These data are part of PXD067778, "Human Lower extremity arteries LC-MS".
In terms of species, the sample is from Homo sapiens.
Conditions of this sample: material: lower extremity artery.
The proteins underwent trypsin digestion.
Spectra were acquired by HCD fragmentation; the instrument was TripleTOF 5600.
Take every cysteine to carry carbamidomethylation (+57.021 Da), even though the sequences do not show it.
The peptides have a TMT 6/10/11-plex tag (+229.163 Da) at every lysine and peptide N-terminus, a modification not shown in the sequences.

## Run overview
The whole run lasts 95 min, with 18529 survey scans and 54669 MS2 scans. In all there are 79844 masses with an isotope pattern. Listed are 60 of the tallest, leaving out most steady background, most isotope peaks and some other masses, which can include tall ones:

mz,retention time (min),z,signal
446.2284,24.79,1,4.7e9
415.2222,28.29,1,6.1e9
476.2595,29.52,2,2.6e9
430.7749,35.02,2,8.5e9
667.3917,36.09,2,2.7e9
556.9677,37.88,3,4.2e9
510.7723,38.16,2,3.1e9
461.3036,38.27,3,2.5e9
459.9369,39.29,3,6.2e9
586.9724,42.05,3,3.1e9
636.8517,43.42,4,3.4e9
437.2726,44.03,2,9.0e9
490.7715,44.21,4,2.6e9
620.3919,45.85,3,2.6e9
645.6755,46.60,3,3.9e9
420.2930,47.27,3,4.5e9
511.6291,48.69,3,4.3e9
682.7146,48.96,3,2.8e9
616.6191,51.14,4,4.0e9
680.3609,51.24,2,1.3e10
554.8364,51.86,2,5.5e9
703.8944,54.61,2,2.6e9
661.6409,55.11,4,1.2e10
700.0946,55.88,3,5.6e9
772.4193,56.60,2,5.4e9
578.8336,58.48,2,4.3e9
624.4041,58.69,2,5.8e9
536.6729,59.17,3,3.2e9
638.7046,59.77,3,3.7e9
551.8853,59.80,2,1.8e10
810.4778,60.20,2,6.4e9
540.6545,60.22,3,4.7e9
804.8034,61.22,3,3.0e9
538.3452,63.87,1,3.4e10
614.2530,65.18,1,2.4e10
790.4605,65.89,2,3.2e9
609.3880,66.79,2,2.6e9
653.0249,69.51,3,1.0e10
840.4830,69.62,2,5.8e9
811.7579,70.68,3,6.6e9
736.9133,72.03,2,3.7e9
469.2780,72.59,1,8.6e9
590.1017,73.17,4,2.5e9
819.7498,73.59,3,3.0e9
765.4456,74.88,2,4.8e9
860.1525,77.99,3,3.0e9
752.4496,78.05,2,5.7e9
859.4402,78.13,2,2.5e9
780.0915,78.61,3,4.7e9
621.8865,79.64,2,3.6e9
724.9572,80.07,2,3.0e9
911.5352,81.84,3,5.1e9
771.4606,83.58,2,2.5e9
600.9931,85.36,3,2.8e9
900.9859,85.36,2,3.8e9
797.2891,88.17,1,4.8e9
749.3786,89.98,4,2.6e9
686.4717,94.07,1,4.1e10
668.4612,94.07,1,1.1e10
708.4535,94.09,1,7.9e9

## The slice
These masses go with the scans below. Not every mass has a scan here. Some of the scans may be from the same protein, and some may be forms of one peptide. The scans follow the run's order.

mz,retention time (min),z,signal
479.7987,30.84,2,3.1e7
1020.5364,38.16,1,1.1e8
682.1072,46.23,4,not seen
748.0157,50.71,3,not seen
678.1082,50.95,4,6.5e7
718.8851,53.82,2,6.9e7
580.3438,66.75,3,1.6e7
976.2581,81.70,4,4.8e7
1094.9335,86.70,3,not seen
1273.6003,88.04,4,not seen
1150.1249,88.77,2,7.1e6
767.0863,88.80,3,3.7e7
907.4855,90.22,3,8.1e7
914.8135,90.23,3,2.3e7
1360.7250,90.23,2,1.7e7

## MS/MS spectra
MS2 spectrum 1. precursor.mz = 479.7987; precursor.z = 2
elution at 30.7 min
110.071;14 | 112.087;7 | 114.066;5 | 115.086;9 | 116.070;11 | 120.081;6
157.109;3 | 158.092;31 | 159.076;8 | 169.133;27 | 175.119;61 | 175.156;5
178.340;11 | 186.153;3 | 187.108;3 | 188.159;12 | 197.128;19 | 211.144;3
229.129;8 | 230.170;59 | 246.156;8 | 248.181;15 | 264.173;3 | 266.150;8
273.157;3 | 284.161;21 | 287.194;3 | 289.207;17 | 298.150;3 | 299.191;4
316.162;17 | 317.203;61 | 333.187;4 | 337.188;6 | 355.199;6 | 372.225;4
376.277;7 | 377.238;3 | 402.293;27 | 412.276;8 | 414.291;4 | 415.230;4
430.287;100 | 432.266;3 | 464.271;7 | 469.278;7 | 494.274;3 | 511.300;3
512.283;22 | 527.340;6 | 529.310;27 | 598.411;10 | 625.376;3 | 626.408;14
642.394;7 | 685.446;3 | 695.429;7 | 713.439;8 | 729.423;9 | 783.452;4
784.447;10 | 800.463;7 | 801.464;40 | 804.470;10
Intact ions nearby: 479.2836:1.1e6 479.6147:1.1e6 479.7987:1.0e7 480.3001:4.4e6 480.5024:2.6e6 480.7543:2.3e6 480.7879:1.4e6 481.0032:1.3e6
Call: SIPVSAR (very strong)
Source protein: Tenascin (TNC, P24821)
Peak annotations:
110.071;14 <unknown> | 112.087;7 <imm(R-NH3)> | 114.066;5 <unknown> | 115.086;9 <unknown> | 116.070;11 <unknown> | 120.081;6 <unknown>
157.109;3 <y1-H2O> | 158.092;31 <y1-NH3> | 159.076;8 <internal-SA> | 169.133;27 <internal-PV-CO> | 175.119;61 <y1> | 175.156;5 <unknown>
178.340;11 <unknown> | 186.153;3 <unknown> | 187.108;3 <internal-VS> | 188.159;12 <unknown> | 197.128;19 <internal-PV> | 211.144;3 <internal-IP>
229.129;8 <y2-NH3> | 230.170;59 <whole tag> | 246.156;8 <y2> | 248.181;15 <unknown> | 264.173;3 <unknown> | 266.150;8 <internal-PVS-H2O>
273.157;3 <unknown> | 284.161;21 <internal-PVS> | 287.194;3 <unknown> | 289.207;17 <a1> | 298.150;3 <unknown> | 299.191;4 <unknown>
316.162;17 <y3-NH3> | 317.203;61 <b1> | 333.187;4 <y3> | 337.188;6 <unknown> | 355.199;6 <internal-PVSA> | 372.225;4 <unknown>
376.277;7 <unknown> | 377.238;3 <unknown> | 402.293;27 <a2> | 412.276;8 <b2-H2O> | 414.291;4 <unknown> | 415.230;4 <y4-NH3>
430.287;100 <b2> | 432.266;3 <unknown> | 464.271;7 <unknown> | 469.278;7 <unknown> | 494.274;3 <unknown> | 511.300;3 <y5-H2O>
512.283;22 <y5-NH3> | 527.340;6 <b3> | 529.310;27 <y5> | 598.411;10 <a4> | 625.376;3 <unknown> | 626.408;14 <b4>
642.394;7 <y6> | 685.446;3 <a5> | 695.429;7 <b5-H2O> | 713.439;8 <b5> | 729.423;9 <unknown> | 783.452;4 <unknown>
784.447;10 <unknown> | 800.463;7 <unknown> | 801.464;40 <unknown> | 804.470;10 <unknown>

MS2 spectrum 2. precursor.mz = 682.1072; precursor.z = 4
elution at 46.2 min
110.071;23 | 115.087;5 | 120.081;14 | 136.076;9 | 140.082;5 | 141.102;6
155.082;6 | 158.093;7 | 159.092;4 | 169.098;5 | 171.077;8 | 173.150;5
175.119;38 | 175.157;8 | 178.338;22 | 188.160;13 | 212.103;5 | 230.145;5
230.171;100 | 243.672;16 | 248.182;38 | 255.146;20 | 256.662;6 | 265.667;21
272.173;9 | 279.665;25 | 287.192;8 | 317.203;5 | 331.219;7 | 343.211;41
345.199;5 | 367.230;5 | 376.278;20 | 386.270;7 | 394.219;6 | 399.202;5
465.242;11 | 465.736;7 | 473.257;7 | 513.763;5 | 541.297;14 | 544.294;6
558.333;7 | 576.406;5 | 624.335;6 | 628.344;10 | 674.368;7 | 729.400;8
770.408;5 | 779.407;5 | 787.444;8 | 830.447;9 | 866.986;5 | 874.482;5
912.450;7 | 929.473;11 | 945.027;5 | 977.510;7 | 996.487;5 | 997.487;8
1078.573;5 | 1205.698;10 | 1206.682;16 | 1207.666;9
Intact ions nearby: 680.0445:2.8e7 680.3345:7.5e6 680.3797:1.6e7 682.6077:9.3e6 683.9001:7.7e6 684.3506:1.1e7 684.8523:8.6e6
Call: RGDM[Oxidation]SSNPAKETFTTGLDAPR (very strong)
Source protein: Tenascin (TNC, P24821)
Peak annotations:
110.071;23 <unknown> | 115.087;5 <unknown> | 120.081;14 <imm(F)> | 136.076;9 <unknown> | 140.082;5 <unknown> | 141.102;6 <unknown>
155.082;6 <unknown> | 158.093;7 <y1-NH3> | 159.092;4 <unknown> | 169.098;5 <unknown> | 171.077;8 <unknown> | 173.150;5 <unknown>
175.119;38 <y1> | 175.157;8 <unknown> | 178.338;22 <unknown> | 188.160;13 <unknown> | 212.103;5 <unknown> | 230.145;5 <unknown>
230.171;100 <whole tag> | 243.672;16 <unknown> | 248.182;38 <unknown> | 255.146;20 <y2-NH3> | 256.662;6 <unknown> | 265.667;21 <unknown>
272.173;9 <y2> | 279.665;25 <b3++> | 287.192;8 <unknown> | 317.203;5 <unknown> | 331.219;7 <unknown> | 343.211;41 <y3>
345.199;5 <unknown> | 367.230;5 <unknown> | 376.278;20 <unknown> | 386.270;7 <b1> | 394.219;6 <unknown> | 399.202;5 <unknown>
465.242;11 <unknown> | 465.736;7 <unknown> | 473.257;7 <unknown> | 513.763;5 <unknown> | 541.297;14 <b3-NH3> | 544.294;6 <unknown>
558.333;7 <b3> | 576.406;5 <unknown> | 624.335;6 <unknown> | 628.344;10 <y6> | 674.368;7 <y17+++> | 729.400;8 <y7>
770.408;5 <unknown> | 779.407;5 <unknown> | 787.444;8 <unknown> | 830.447;9 <y8> | 866.986;5 <y14++> | 874.482;5 <unknown>
912.450;7 <unknown> | 929.473;11 <b7-CH4SO> | 945.027;5 <unknown> | 977.510;7 <y9> | 996.487;5 <unknown> | 997.487;8 <unknown>
1078.573;5 <y10> | 1205.698;10 <unknown> | 1206.682;16 <unknown> | 1207.666;9 <unknown>

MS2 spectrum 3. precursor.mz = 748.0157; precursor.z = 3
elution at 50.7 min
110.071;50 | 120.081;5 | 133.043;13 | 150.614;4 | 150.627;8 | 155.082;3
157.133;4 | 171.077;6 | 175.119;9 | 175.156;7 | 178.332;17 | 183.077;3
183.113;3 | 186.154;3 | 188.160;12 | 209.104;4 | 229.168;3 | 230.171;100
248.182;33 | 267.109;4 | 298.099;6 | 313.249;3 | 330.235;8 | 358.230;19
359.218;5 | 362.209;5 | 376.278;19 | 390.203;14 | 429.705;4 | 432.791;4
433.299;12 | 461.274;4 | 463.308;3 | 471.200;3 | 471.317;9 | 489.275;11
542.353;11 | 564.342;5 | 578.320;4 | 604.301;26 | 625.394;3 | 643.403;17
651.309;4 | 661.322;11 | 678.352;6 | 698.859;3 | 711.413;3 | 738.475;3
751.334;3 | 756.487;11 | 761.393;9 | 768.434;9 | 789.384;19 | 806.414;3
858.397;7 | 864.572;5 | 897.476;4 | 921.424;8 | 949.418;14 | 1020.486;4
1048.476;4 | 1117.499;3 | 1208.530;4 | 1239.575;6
Call: CVN[Deamidated]GQCVCHEGFMGK (very strong)
Source protein: Tenascin (TNC, P24821)
Peak annotations:
110.071;50 <imm(H)> | 120.081;5 <imm(F)> | 133.043;13 <imm(C(cam))> | 150.614;4 <unknown> | 150.627;8 <unknown> | 155.082;3 <unknown>
157.133;4 <unknown> | 171.077;6 <unknown> | 175.119;9 <unknown> | 175.156;7 <unknown> | 178.332;17 <unknown> | 183.077;3 <unknown>
183.113;3 <unknown> | 186.154;3 <unknown> | 188.160;12 <unknown> | 209.104;4 <unknown> | 229.168;3 <unknown> | 230.171;100 <whole tag>
248.182;33 <unknown> | 267.109;4 <unknown> | 298.099;6 <unknown> | 313.249;3 <unknown> | 330.235;8 <unknown> | 358.230;19 <unknown>
359.218;5 <unknown> | 362.209;5 <a1> | 376.278;19 <y1> | 390.203;14 <b1> | 429.705;4 <unknown> | 432.791;4 <unknown>
433.299;12 <y2> | 461.274;4 <a2> | 463.308;3 <unknown> | 471.200;3 <internal-HEGF> | 471.317;9 <unknown> | 489.275;11 <b2>
542.353;11 <unknown> | 564.342;5 <y3> | 578.320;4 <unknown> | 604.301;26 <b3> | 625.394;3 <unknown> | 643.403;17 <unknown>
651.309;4 <unknown> | 661.322;11 <b4> | 678.352;6 <unknown> | 698.859;3 <unknown> | 711.413;3 <y4> | 738.475;3 <unknown>
751.334;3 <unknown> | 756.487;11 <unknown> | 761.393;9 <a5> | 768.434;9 <y5> | 789.384;19 <b5> | 806.414;3 <unknown>
858.397;7 <unknown> | 864.572;5 <unknown> | 897.476;4 <y6> | 921.424;8 <a6> | 949.418;14 <b6> | 1020.486;4 <a7>
1048.476;4 <b7> | 1117.499;3 <unknown> | 1208.530;4 <b8> | 1239.575;6 <unknown>

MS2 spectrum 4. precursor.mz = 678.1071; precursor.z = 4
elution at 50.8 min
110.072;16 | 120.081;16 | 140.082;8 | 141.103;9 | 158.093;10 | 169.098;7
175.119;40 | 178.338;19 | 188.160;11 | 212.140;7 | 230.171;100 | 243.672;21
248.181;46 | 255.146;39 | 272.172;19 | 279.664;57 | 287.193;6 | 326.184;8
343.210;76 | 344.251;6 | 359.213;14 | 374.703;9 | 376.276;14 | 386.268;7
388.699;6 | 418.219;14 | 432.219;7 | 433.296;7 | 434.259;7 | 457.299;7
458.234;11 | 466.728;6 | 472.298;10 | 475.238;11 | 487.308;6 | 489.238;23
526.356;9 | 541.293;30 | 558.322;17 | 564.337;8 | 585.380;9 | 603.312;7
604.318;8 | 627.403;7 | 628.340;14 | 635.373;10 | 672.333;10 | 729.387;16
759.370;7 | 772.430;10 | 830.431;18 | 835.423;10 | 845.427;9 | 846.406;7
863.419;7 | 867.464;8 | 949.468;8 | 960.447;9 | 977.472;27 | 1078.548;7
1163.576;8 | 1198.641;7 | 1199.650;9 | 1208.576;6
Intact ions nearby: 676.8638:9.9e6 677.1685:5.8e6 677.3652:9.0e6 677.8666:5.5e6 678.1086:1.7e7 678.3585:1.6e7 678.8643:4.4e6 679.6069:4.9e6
Compared with scan 2, this peptide measures about 16.00 Da lighter. The peaks in common include that scan's b3, b3++, y1, y2, y3, y6, y7 and y8.
Call: RGDMSSNPAKETFTTGLDAPR (very strong)
Source protein: Tenascin (TNC, P24821)
Peak annotations:
110.072;16 <unknown> | 120.081;16 <imm(F)> | 140.082;8 <unknown> | 141.103;9 <internal-PA-CO> | 158.093;10 <y1-NH3> | 169.098;7 <internal-PA>
175.119;40 <y1> | 178.338;19 <unknown> | 188.160;11 <unknown> | 212.140;7 <unknown> | 230.171;100 <whole tag> | 243.672;21 <unknown>
248.181;46 <unknown> | 255.146;39 <y2-NH3> | 272.172;19 <y2> | 279.664;57 <b3++> | 287.193;6 <unknown> | 326.184;8 <y3-NH3>
343.210;76 <y3> | 344.251;6 <unknown> | 359.213;14 <unknown> | 374.703;9 <unknown> | 376.276;14 <unknown> | 386.268;7 <b1>
388.699;6 <b5++> | 418.219;14 <unknown> | 432.219;7 <b6++> | 433.296;7 <unknown> | 434.259;7 <unknown> | 457.299;7 <unknown>
458.234;11 <y4> | 466.728;6 <unknown> | 472.298;10 <unknown> | 475.238;11 <unknown> | 487.308;6 <internal-KE> | 489.238;23 <b7++>
526.356;9 <internal-PAK> | 541.293;30 <b3-NH3> | 558.322;17 <b3> | 564.337;8 <unknown> | 585.380;9 <unknown> | 603.312;7 <unknown>
604.318;8 <unknown> | 627.403;7 <unknown> | 628.340;14 <y6> | 635.373;10 <unknown> | 672.333;10 <b4-NH3> | 729.387;16 <y7>
759.370;7 <b5-NH3> | 772.430;10 <unknown> | 830.431;18 <y8> | 835.423;10 <a6> | 845.427;9 <b6-H2O> | 846.406;7 <b6-NH3>
863.419;7 <b6> | 867.464;8 <unknown> | 949.468;8 <a7> | 960.447;9 <b7-NH3> | 977.472;27 <b7> | 1078.548;7 <y10>
1163.576;8 <unknown> | 1198.641;7 <unknown> | 1199.650;9 <unknown> | 1208.576;6 <unknown>

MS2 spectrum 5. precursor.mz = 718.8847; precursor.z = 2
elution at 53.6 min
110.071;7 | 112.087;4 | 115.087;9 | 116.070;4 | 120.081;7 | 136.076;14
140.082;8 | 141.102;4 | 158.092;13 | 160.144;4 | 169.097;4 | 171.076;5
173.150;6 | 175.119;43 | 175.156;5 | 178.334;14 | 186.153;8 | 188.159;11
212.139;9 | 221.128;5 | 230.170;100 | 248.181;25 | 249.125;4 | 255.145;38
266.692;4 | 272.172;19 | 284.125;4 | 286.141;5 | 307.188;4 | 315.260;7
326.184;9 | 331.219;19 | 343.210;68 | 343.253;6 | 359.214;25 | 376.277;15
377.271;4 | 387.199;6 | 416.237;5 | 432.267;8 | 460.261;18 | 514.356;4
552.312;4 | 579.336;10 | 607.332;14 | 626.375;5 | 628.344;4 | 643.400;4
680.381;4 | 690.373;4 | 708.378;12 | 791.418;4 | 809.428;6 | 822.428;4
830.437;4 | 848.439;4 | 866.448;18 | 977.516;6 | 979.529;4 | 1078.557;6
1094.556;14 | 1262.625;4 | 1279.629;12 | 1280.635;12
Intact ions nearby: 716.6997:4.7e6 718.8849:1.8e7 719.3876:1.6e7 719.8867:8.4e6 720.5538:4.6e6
Against scan 4, this peptide measures about 1272.64 Da lighter. Recurring here: that scan's y1, y2, y3, y6, y8 and y10.
Call: ETFTTGLDAPR (very strong)
Source protein: Tenascin (TNC, P24821)
Peak annotations:
110.071;7 <unknown> | 112.087;4 <imm(R-NH3)> | 115.087;9 <unknown> | 116.070;4 <unknown> | 120.081;7 <imm(F)> | 136.076;14 <unknown>
140.082;8 <unknown> | 141.102;4 <internal-AP-CO> | 158.092;13 <y1-NH3> | 160.144;4 <unknown> | 169.097;4 <internal-AP> | 171.076;5 <unknown>
173.150;6 <unknown> | 175.119;43 <y1> | 175.156;5 <unknown> | 178.334;14 <unknown> | 186.153;8 <unknown> | 188.159;11 <unknown>
212.139;9 <unknown> | 221.128;5 <internal-TF-CO> | 230.170;100 <whole tag> | 248.181;25 <unknown> | 249.125;4 <internal-TF> | 255.145;38 <y2-NH3>
266.692;4 <unknown> | 272.172;19 <y2> | 284.125;4 <internal-DAP> | 286.141;5 <internal-GLD> | 307.188;4 <unknown> | 315.260;7 <unknown>
326.184;9 <y3-NH3> | 331.219;19 <a1> | 343.210;68 <y3> | 343.253;6 <unknown> | 359.214;25 <b1> | 376.277;15 <unknown>
377.271;4 <unknown> | 387.199;6 <unknown> | 416.237;5 <unknown> | 432.267;8 <a2> | 460.261;18 <b2> | 514.356;4 <unknown>
552.312;4 <unknown> | 579.336;10 <a3> | 607.332;14 <b3> | 626.375;5 <unknown> | 628.344;4 <y6> | 643.400;4 <unknown>
680.381;4 <a4> | 690.373;4 <b4-H2O> | 708.378;12 <b4> | 791.418;4 <b5-H2O> | 809.428;6 <b5> | 822.428;4 <unknown>
830.437;4 <y8> | 848.439;4 <b6-H2O> | 866.448;18 <b6> | 977.516;6 <y9> | 979.529;4 <b7> | 1078.557;6 <y10>
1094.556;14 <b8> | 1262.625;4 <unknown> | 1279.629;12 <unknown> | 1280.635;12 <unknown>

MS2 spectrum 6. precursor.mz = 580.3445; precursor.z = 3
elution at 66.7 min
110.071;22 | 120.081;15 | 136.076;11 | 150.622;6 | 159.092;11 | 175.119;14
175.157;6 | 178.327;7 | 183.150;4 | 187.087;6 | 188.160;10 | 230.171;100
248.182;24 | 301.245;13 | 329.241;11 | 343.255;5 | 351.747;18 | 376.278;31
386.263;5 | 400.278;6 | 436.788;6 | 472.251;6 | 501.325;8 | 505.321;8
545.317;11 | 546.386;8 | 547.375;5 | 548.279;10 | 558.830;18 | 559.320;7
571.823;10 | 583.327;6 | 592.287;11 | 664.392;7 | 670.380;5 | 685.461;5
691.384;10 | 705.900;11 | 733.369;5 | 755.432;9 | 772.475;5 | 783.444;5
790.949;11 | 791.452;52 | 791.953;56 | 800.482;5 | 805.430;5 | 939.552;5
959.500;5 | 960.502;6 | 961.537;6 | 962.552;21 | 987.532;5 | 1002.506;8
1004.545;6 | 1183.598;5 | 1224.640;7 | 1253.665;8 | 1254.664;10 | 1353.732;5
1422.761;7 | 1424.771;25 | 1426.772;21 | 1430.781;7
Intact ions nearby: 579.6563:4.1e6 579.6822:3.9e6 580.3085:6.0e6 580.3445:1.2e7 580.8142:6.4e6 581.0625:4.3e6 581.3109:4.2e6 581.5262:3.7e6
Call: VATYLPAPEGLK + a sodium ion in place of a proton (+21.982 Da) (site open) (strong)
Source protein: Tenascin (TNC, P24821)
Peak annotations:
110.071;22 <unknown> | 120.081;15 <unknown> | 136.076;11 <imm(Y)> | 150.622;6 <unknown> | 159.092;11 <unknown> | 175.119;14 <unknown>
175.157;6 <unknown> | 178.327;7 <unknown> | 183.150;4 <unknown> | 187.087;6 <unknown> | 188.160;10 <unknown> | 230.171;100 <whole tag>
248.182;24 <unknown> | 301.245;13 <a1> | 329.241;11 <b1> | 343.255;5 <unknown> | 351.747;18 <unknown> | 376.278;31 <y1>
386.263;5 <unknown> | 400.278;6 <b2> | 436.788;6 <unknown> | 472.251;6 <unknown> | 501.325;8 <b3> | 505.321;8 <unknown>
545.317;11 <unknown> | 546.386;8 <y3> | 547.375;5 <unknown> | 548.279;10 <unknown> | 558.830;18 <unknown> | 559.320;7 <unknown>
571.823;10 <unknown> | 583.327;6 <unknown> | 592.287;11 <unknown> | 664.392;7 <b4> | 670.380;5 <y10++> | 685.461;5 <unknown>
691.384;10 <unknown> | 705.900;11 <y11++> | 733.369;5 <unknown> | 755.432;9 <unknown> | 772.475;5 <unknown> | 783.444;5 <unknown>
790.949;11 <unknown> | 791.452;52 <unknown> | 791.953;56 <unknown> | 800.482;5 <unknown> | 805.430;5 <unknown> | 939.552;5 <unknown>
959.500;5 <unknown> | 960.502;6 <unknown> | 961.537;6 <unknown> | 962.552;21 <y7> | 987.532;5 <unknown> | 1002.506;8 <unknown>
1004.545;6 <unknown> | 1183.598;5 <unknown> | 1224.640;7 <unknown> | 1253.665;8 <unknown> | 1254.664;10 <unknown> | 1353.732;5 <unknown>
1422.761;7 <unknown> | 1424.771;25 <unknown> | 1426.772;21 <unknown> | 1430.781;7 <unknown>

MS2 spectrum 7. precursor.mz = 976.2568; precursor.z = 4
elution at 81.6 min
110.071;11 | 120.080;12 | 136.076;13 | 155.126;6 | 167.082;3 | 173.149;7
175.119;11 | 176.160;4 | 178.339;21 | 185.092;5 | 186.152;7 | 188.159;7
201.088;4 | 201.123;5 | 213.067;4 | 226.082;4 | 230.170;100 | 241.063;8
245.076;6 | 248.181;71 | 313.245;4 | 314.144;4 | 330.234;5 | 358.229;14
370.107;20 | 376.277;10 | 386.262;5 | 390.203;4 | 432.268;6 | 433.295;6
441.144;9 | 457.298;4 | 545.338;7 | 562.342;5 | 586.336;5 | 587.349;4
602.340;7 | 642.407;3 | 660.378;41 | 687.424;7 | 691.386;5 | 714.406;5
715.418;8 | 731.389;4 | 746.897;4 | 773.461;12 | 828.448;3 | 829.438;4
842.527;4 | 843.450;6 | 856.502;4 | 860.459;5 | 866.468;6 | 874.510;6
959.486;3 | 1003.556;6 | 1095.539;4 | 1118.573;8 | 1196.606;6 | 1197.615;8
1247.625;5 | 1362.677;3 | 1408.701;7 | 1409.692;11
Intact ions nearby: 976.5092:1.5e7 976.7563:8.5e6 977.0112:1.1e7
Call: TTIDLTEDENQYSIGNLKPDTEYEVSLISR (strong)
Source protein: Tenascin (TNC, P24821)
Peak annotations:
110.071;11 <unknown> | 120.080;12 <unknown> | 136.076;13 <imm(Y)> | 155.126;6 <unknown> | 167.082;3 <unknown> | 173.149;7 <unknown>
175.119;11 <y1> | 176.160;4 <unknown> | 178.339;21 <unknown> | 185.092;5 <unknown> | 186.152;7 <unknown> | 188.159;7 <unknown>
201.088;4 <unknown> | 201.123;5 <unknown> | 213.067;4 <unknown> | 226.082;4 <unknown> | 230.170;100 <whole tag> | 241.063;8 <unknown>
245.076;6 <unknown> | 248.181;71 <unknown> | 313.245;4 <unknown> | 314.144;4 <unknown> | 330.234;5 <unknown> | 358.229;14 <unknown>
370.107;20 <unknown> | 376.277;10 <unknown> | 386.262;5 <unknown> | 390.203;4 <unknown> | 432.268;6 <b2> | 433.295;6 <unknown>
441.144;9 <unknown> | 457.298;4 <unknown> | 545.338;7 <unknown> | 562.342;5 <unknown> | 586.336;5 <unknown> | 587.349;4 <unknown>
602.340;7 <unknown> | 642.407;3 <unknown> | 660.378;41 <b4> | 687.424;7 <unknown> | 691.386;5 <unknown> | 714.406;5 <unknown>
715.418;8 <unknown> | 731.389;4 <unknown> | 746.897;4 <unknown> | 773.461;12 <b5> | 828.448;3 <unknown> | 829.438;4 <unknown>
842.527;4 <unknown> | 843.450;6 <unknown> | 856.502;4 <b6-H2O> | 860.459;5 <unknown> | 866.468;6 <unknown> | 874.510;6 <b6>
959.486;3 <unknown> | 1003.556;6 <b7> | 1095.539;4 <unknown> | 1118.573;8 <b8> | 1196.606;6 <y10> | 1197.615;8 <y10 iso1>
1247.625;5 <b9> | 1362.677;3 <unknown> | 1408.701;7 <y12> | 1409.692;11 <y12 iso1>

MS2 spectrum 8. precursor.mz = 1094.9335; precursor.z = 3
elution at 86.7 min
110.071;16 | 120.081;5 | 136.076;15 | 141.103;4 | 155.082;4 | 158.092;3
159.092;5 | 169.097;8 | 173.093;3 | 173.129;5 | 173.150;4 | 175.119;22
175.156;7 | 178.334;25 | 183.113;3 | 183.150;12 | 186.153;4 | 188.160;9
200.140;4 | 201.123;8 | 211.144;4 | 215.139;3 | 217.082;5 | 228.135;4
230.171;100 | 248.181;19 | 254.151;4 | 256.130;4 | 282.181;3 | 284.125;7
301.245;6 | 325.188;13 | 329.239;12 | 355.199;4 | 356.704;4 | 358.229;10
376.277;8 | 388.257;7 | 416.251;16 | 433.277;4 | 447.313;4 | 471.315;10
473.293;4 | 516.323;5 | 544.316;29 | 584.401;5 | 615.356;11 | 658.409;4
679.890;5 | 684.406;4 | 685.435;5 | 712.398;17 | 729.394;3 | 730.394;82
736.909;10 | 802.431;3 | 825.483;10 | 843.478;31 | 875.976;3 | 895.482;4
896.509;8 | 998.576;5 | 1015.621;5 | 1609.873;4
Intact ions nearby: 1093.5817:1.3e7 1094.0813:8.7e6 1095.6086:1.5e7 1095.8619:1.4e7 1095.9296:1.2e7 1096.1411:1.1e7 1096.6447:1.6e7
Call: WQPAIATVDSYVISYTGEKVPEITR via the M+1 peak (strong)
Source protein: Tenascin (TNC, P24821)
Peak annotations:
110.071;16 <unknown> | 120.081;5 <unknown> | 136.076;15 <imm(Y)> | 141.103;4 <unknown> | 155.082;4 <unknown> | 158.092;3 <y1-NH3>
159.092;5 <imm(W)> | 169.097;8 <unknown> | 173.093;3 <unknown> | 173.129;5 <unknown> | 173.150;4 <unknown> | 175.119;22 <y1>
175.156;7 <unknown> | 178.334;25 <unknown> | 183.113;3 <unknown> | 183.150;12 <unknown> | 186.153;4 <unknown> | 188.160;9 <unknown>
200.140;4 <unknown> | 201.123;8 <unknown> | 211.144;4 <unknown> | 215.139;3 <unknown> | 217.082;5 <unknown> | 228.135;4 <unknown>
230.171;100 <whole tag> | 248.181;19 <unknown> | 254.151;4 <unknown> | 256.130;4 <unknown> | 282.181;3 <internal-PAI> | 284.125;7 <unknown>
301.245;6 <unknown> | 325.188;13 <unknown> | 329.239;12 <unknown> | 355.199;4 <unknown> | 356.704;4 <unknown> | 358.229;10 <unknown>
376.277;8 <unknown> | 388.257;7 <a1> | 416.251;16 <b1> | 433.277;4 <unknown> | 447.313;4 <unknown> | 471.315;10 <unknown>
473.293;4 <unknown> | 516.323;5 <a2> | 544.316;29 <b2> | 584.401;5 <unknown> | 615.356;11 <y5> | 658.409;4 <unknown>
679.890;5 <y10++> | 684.406;4 <a4> | 685.435;5 <unknown> | 712.398;17 <b4> | 729.394;3 <unknown> | 730.394;82 <unknown>
736.909;10 <unknown> | 802.431;3 <unknown> | 825.483;10 <b5> | 843.478;31 <unknown> | 875.976;3 <unknown> | 895.482;4 <unknown>
896.509;8 <b6> | 998.576;5 <unknown> | 1015.621;5 <unknown> | 1609.873;4 <unknown>

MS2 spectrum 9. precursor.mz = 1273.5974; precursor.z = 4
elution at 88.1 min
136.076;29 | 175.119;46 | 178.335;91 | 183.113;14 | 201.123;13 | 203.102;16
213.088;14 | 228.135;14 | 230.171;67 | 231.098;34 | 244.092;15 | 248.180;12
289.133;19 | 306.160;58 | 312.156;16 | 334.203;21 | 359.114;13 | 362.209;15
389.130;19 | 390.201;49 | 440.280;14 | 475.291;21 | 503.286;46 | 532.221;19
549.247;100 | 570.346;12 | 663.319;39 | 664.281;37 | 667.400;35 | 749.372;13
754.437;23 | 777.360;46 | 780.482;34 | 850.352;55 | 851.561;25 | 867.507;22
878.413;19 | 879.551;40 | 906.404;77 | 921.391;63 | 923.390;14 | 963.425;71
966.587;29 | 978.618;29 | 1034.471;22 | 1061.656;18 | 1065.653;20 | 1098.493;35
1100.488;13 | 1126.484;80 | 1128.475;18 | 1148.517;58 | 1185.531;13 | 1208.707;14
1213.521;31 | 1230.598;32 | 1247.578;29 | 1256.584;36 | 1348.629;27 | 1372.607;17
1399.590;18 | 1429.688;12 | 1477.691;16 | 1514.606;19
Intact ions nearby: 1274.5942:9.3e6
Call: CICNEGYSGEDCSEVSPPKDLVVTEVTEETVNLAWDNEMR via the M+1 peak (very strong)
Source protein: Tenascin (TNC, P24821)
Peak annotations:
136.076;29 <imm(Y)> | 175.119;46 <y1> | 178.335;91 <unknown> | 183.113;14 <internal-VT-H2O> | 201.123;13 <internal-VT> | 203.102;16 <internal-TE-CO>
213.088;14 <internal-TE-H2O> | 228.135;14 <internal-NL> | 230.171;67 <whole tag> | 231.098;34 <internal-TE> | 244.092;15 <internal-NE> | 248.180;12 <unknown>
289.133;19 <y2-NH3> | 306.160;58 <y2> | 312.156;16 <unknown> | 334.203;21 <unknown> | 359.114;13 <unknown> | 362.209;15 <a1>
389.130;19 <internal-SGED> | 390.201;49 <b1> | 440.280;14 <unknown> | 475.291;21 <a2> | 503.286;46 <b2> | 532.221;19 <y4-NH3>
549.247;100 <y4> | 570.346;12 <internal-PKD> | 663.319;39 <b3> | 664.281;37 <y5> | 667.400;35 <internal-PPKD> | 749.372;13 <unknown>
754.437;23 <unknown> | 777.360;46 <b4> | 780.482;34 <internal-PPKDL> | 850.352;55 <y6> | 851.561;25 <unknown> | 867.507;22 <unknown>
878.413;19 <a5> | 879.551;40 <internal-PPKDLV> | 906.404;77 <b5> | 921.391;63 <y7> | 923.390;14 <unknown> | 963.425;71 <b6>
966.587;29 <unknown> | 978.618;29 <unknown> | 1034.471;22 <y8> | 1061.656;18 <unknown> | 1065.653;20 <unknown> | 1098.493;35 <a7>
1100.488;13 <unknown> | 1126.484;80 <b7> | 1128.475;18 <unknown> | 1148.517;58 <y9> | 1185.531;13 <a8> | 1208.707;14 <unknown>
1213.521;31 <b8> | 1230.598;32 <unknown> | 1247.578;29 <y10> | 1256.584;36 <unknown> | 1348.629;27 <y11> | 1372.607;17 <unknown>
1399.590;18 <b10> | 1429.688;12 <unknown> | 1477.691;16 <y12> | 1514.606;19 <b11>

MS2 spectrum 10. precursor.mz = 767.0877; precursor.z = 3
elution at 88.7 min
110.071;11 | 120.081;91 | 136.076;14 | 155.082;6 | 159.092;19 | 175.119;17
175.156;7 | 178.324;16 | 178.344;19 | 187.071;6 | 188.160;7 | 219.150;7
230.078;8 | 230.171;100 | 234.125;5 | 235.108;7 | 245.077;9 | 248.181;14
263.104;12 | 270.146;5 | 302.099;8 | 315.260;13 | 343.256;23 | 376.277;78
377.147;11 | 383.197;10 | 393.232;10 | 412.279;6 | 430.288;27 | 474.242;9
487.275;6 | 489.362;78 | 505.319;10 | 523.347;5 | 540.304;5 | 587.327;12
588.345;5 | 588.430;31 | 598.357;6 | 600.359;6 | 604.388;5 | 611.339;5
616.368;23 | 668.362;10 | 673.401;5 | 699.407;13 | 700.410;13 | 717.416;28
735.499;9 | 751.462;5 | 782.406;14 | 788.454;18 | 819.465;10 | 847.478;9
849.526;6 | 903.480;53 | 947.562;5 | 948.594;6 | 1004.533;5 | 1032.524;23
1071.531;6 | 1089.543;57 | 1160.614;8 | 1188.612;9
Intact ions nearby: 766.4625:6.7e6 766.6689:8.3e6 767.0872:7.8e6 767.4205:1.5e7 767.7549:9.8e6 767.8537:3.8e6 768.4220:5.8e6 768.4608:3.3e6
Call: LSWTADEGVFDNFVLK (very strong)
Source protein: Tenascin (TNC, P24821)
Peak annotations:
110.071;11 <unknown> | 120.081;91 <imm(F)> | 136.076;14 <unknown> | 155.082;6 <unknown> | 159.092;19 <imm(W)> | 175.119;17 <unknown>
175.156;7 <unknown> | 178.324;16 <unknown> | 178.344;19 <unknown> | 187.071;6 <internal-AD> | 188.160;7 <unknown> | 219.150;7 <unknown>
230.078;8 <internal-DN> | 230.171;100 <whole tag> | 234.125;5 <unknown> | 235.108;7 <internal-FD-CO> | 245.077;9 <internal-DE> | 248.181;14 <unknown>
263.104;12 <internal-FD> | 270.146;5 <unknown> | 302.099;8 <internal-DEG> | 315.260;13 <a1> | 343.256;23 <b1> | 376.277;78 <y1>
377.147;11 <internal-FDN> | 383.197;10 <unknown> | 393.232;10 <unknown> | 412.279;6 <b2-H2O> | 430.288;27 <b2> | 474.242;9 <unknown>
487.275;6 <unknown> | 489.362;78 <y2> | 505.319;10 <unknown> | 523.347;5 <unknown> | 540.304;5 <unknown> | 587.327;12 <unknown>
588.345;5 <unknown> | 588.430;31 <y3> | 598.357;6 <b3-H2O> | 600.359;6 <unknown> | 604.388;5 <unknown> | 611.339;5 <unknown>
616.368;23 <b3> | 668.362;10 <unknown> | 673.401;5 <unknown> | 699.407;13 <b4-H2O> | 700.410;13 <unknown> | 717.416;28 <b4>
735.499;9 <y4> | 751.462;5 <unknown> | 782.406;14 <unknown> | 788.454;18 <b5> | 819.465;10 <unknown> | 847.478;9 <unknown>
849.526;6 <unknown> | 903.480;53 <b6> | 947.562;5 <unknown> | 948.594;6 <unknown> | 1004.533;5 <a7> | 1032.524;23 <b7>
1071.531;6 <b8-H2O> | 1089.543;57 <b8> | 1160.614;8 <a9> | 1188.612;9 <b9>

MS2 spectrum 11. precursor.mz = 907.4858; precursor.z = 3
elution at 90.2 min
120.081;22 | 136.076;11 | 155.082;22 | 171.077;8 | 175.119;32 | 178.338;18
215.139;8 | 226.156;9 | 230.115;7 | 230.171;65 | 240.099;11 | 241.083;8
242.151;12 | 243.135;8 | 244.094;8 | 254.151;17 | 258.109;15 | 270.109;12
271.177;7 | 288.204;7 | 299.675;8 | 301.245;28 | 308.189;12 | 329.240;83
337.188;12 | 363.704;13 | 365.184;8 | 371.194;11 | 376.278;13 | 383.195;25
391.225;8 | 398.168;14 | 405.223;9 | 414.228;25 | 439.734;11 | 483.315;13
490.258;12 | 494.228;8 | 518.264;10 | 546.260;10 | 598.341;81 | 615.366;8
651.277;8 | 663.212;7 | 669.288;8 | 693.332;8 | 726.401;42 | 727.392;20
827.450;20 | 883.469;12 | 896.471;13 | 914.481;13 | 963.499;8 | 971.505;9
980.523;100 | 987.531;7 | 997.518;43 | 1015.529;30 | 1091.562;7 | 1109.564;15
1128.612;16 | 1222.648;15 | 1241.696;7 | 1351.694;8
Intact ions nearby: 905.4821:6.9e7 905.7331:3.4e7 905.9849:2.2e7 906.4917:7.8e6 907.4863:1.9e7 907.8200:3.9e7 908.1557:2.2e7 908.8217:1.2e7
Call: VPGDQTSTIIQELEPGVEYFIR (very strong)
Source protein: Tenascin (TNC, P24821)
Peak annotations:
120.081;22 <imm(F)> | 136.076;11 <imm(Y)> | 155.082;22 <internal-PG> | 171.077;8 <unknown> | 175.119;32 <y1> | 178.338;18 <unknown>
215.139;8 <internal-TI> | 226.156;9 <unknown> | 230.115;7 <internal-QT> | 230.171;65 <whole tag> | 240.099;11 <internal-QE-H2O> | 241.083;8 <unknown>
242.151;12 <internal-IQ> | 243.135;8 <internal-EL> | 244.094;8 <internal-DQ> | 254.151;17 <internal-PGV> | 258.109;15 <internal-QE> | 270.109;12 <internal-PGD>
271.177;7 <y2-NH3> | 288.204;7 <y2> | 299.675;8 <y4++> | 301.245;28 <a1> | 308.189;12 <unknown> | 329.240;83 <b1>
337.188;12 <unknown> | 363.704;13 <unknown> | 365.184;8 <unknown> | 371.194;11 <internal-IQE> | 376.278;13 <unknown> | 383.195;25 <internal-EPGV>
391.225;8 <unknown> | 398.168;14 <internal-PGDQ> | 405.223;9 <unknown> | 414.228;25 <unknown> | 439.734;11 <unknown> | 483.315;13 <b3>
490.258;12 <unknown> | 494.228;8 <unknown> | 518.264;10 <unknown> | 546.260;10 <internal-PGVEY> | 598.341;81 <b4> | 615.366;8 <unknown>
651.277;8 <unknown> | 663.212;7 <unknown> | 669.288;8 <unknown> | 693.332;8 <unknown> | 726.401;42 <b5> | 727.392;20 <unknown>
827.450;20 <b6> | 883.469;12 <y7> | 896.471;13 <b7-H2O> | 914.481;13 <b7> | 963.499;8 <y8-NH3> | 971.505;9 <unknown>
980.523;100 <y8> | 987.531;7 <a8> | 997.518;43 <b8-H2O> | 1015.529;30 <b8> | 1091.562;7 <y9-H2O> | 1109.564;15 <y9>
1128.612;16 <b9> | 1222.648;15 <y10> | 1241.696;7 <b10> | 1351.694;8 <y11>

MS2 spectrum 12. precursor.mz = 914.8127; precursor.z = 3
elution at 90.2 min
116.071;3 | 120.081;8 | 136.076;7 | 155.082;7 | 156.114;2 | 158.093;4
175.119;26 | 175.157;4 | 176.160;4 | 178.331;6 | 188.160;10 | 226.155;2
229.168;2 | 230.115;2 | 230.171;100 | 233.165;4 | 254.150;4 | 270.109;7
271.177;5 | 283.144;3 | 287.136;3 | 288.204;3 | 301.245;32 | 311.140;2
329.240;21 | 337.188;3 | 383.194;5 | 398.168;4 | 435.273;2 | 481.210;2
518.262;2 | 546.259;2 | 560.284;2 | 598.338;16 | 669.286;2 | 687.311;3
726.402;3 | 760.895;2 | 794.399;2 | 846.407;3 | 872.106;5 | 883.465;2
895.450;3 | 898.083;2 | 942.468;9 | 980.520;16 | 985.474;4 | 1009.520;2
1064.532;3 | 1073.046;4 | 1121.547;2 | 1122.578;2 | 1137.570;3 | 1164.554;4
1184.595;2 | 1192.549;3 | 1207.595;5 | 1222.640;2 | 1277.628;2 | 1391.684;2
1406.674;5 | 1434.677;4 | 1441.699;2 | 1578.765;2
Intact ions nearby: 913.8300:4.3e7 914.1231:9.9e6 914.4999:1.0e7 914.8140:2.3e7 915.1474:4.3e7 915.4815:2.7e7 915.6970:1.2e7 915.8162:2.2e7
Call: VPGDQTSTIIQELEPGVEYFIR, carrying a sodium ion in place of a proton (+21.982 Da) at an undetermined site (weak)
Source protein: Tenascin (TNC, P24821), if the peptide is right
Peak annotations:
116.071;3 <unknown> | 120.081;8 <imm(F)> | 136.076;7 <imm(Y)> | 155.082;7 <unknown> | 156.114;2 <unknown> | 158.093;4 <y1-NH3>
175.119;26 <y1> | 175.157;4 <unknown> | 176.160;4 <unknown> | 178.331;6 <unknown> | 188.160;10 <unknown> | 226.155;2 <unknown>
229.168;2 <unknown> | 230.115;2 <unknown> | 230.171;100 <whole tag> | 233.165;4 <unknown> | 254.150;4 <internal-PGV> | 270.109;7 <internal-PGD>
271.177;5 <y2-NH3> | 283.144;3 <unknown> | 287.136;3 <unknown> | 288.204;3 <y2> | 301.245;32 <a1> | 311.140;2 <unknown>
329.240;21 <b1> | 337.188;3 <unknown> | 383.194;5 <internal-EPGV> | 398.168;4 <internal-PGDQ> | 435.273;2 <y3> | 481.210;2 <unknown>
518.262;2 <unknown> | 546.259;2 <internal-PGVEY> | 560.284;2 <unknown> | 598.338;16 <b4> | 669.286;2 <unknown> | 687.311;3 <unknown>
726.402;3 <b5> | 760.895;2 <unknown> | 794.399;2 <unknown> | 846.407;3 <unknown> | 872.106;5 <unknown> | 883.465;2 <y7>
895.450;3 <unknown> | 898.083;2 <unknown> | 942.468;9 <unknown> | 980.520;16 <y8> | 985.474;4 <unknown> | 1009.520;2 <unknown>
1064.532;3 <y18-NH3++> | 1073.046;4 <y18++> | 1121.547;2 <y19-H2O++> | 1122.578;2 <unknown> | 1137.570;3 <unknown> | 1164.554;4 <unknown>
1184.595;2 <unknown> | 1192.549;3 <unknown> | 1207.595;5 <y21++> | 1222.640;2 <y10> | 1277.628;2 <unknown> | 1391.684;2 <unknown>
1406.674;5 <unknown> | 1434.677;4 <unknown> | 1441.699;2 <unknown> | 1578.765;2 <unknown>

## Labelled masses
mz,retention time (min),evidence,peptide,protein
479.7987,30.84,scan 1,SIPVSAR,TNC
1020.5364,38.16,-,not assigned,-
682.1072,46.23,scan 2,RGDM[Oxidation]SSNPAKETFTTGLDAPR,TNC
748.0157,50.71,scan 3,CVN[Deamidated]GQCVCHEGFMGK,TNC
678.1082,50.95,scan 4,RGDMSSNPAKETFTTGLDAPR,TNC
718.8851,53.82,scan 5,ETFTTGLDAPR,TNC
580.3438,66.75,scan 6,VATYLPAPEGLK with a sodium ion in place of a proton (+21.982 Da) (unlocalised),TNC
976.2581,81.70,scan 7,TTIDLTEDENQYSIGNLKPDTEYEVSLISR,TNC
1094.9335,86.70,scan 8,WQPAIATVDSYVISYTGEKVPEITR via the M+1 peak,TNC
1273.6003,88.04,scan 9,CICNEGYSGEDCSEVSPPKDLVVTEVTEETVNLAWDNEMR via the M+1 peak,TNC
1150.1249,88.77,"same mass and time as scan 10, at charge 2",LSWTADEGVFDNFVLK,TNC
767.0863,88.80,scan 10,LSWTADEGVFDNFVLK,TNC
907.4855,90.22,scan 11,VPGDQTSTIIQELEPGVEYFIR,TNC
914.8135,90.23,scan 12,"VPGDQTSTIIQELEPGVEYFIR, carrying a sodium ion in place of a proton (+21.982 Da) at an undetermined site (only a guess)","TNC, if the peptide is right"
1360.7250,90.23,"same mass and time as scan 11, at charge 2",VPGDQTSTIIQELEPGVEYFIR,TNC

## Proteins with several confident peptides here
- Scans 1, 2, 3, 4, 5, 6, 7, 8, 9, 10 and 11: 10 peptides of Tenascin (TNC, P24821). These scans cover residues 542-556, 609-648, 670-691, 701-719, 847-897, 1638-1653 and 1819-1843 of its 2201 residues. Scan 12 may belong here too.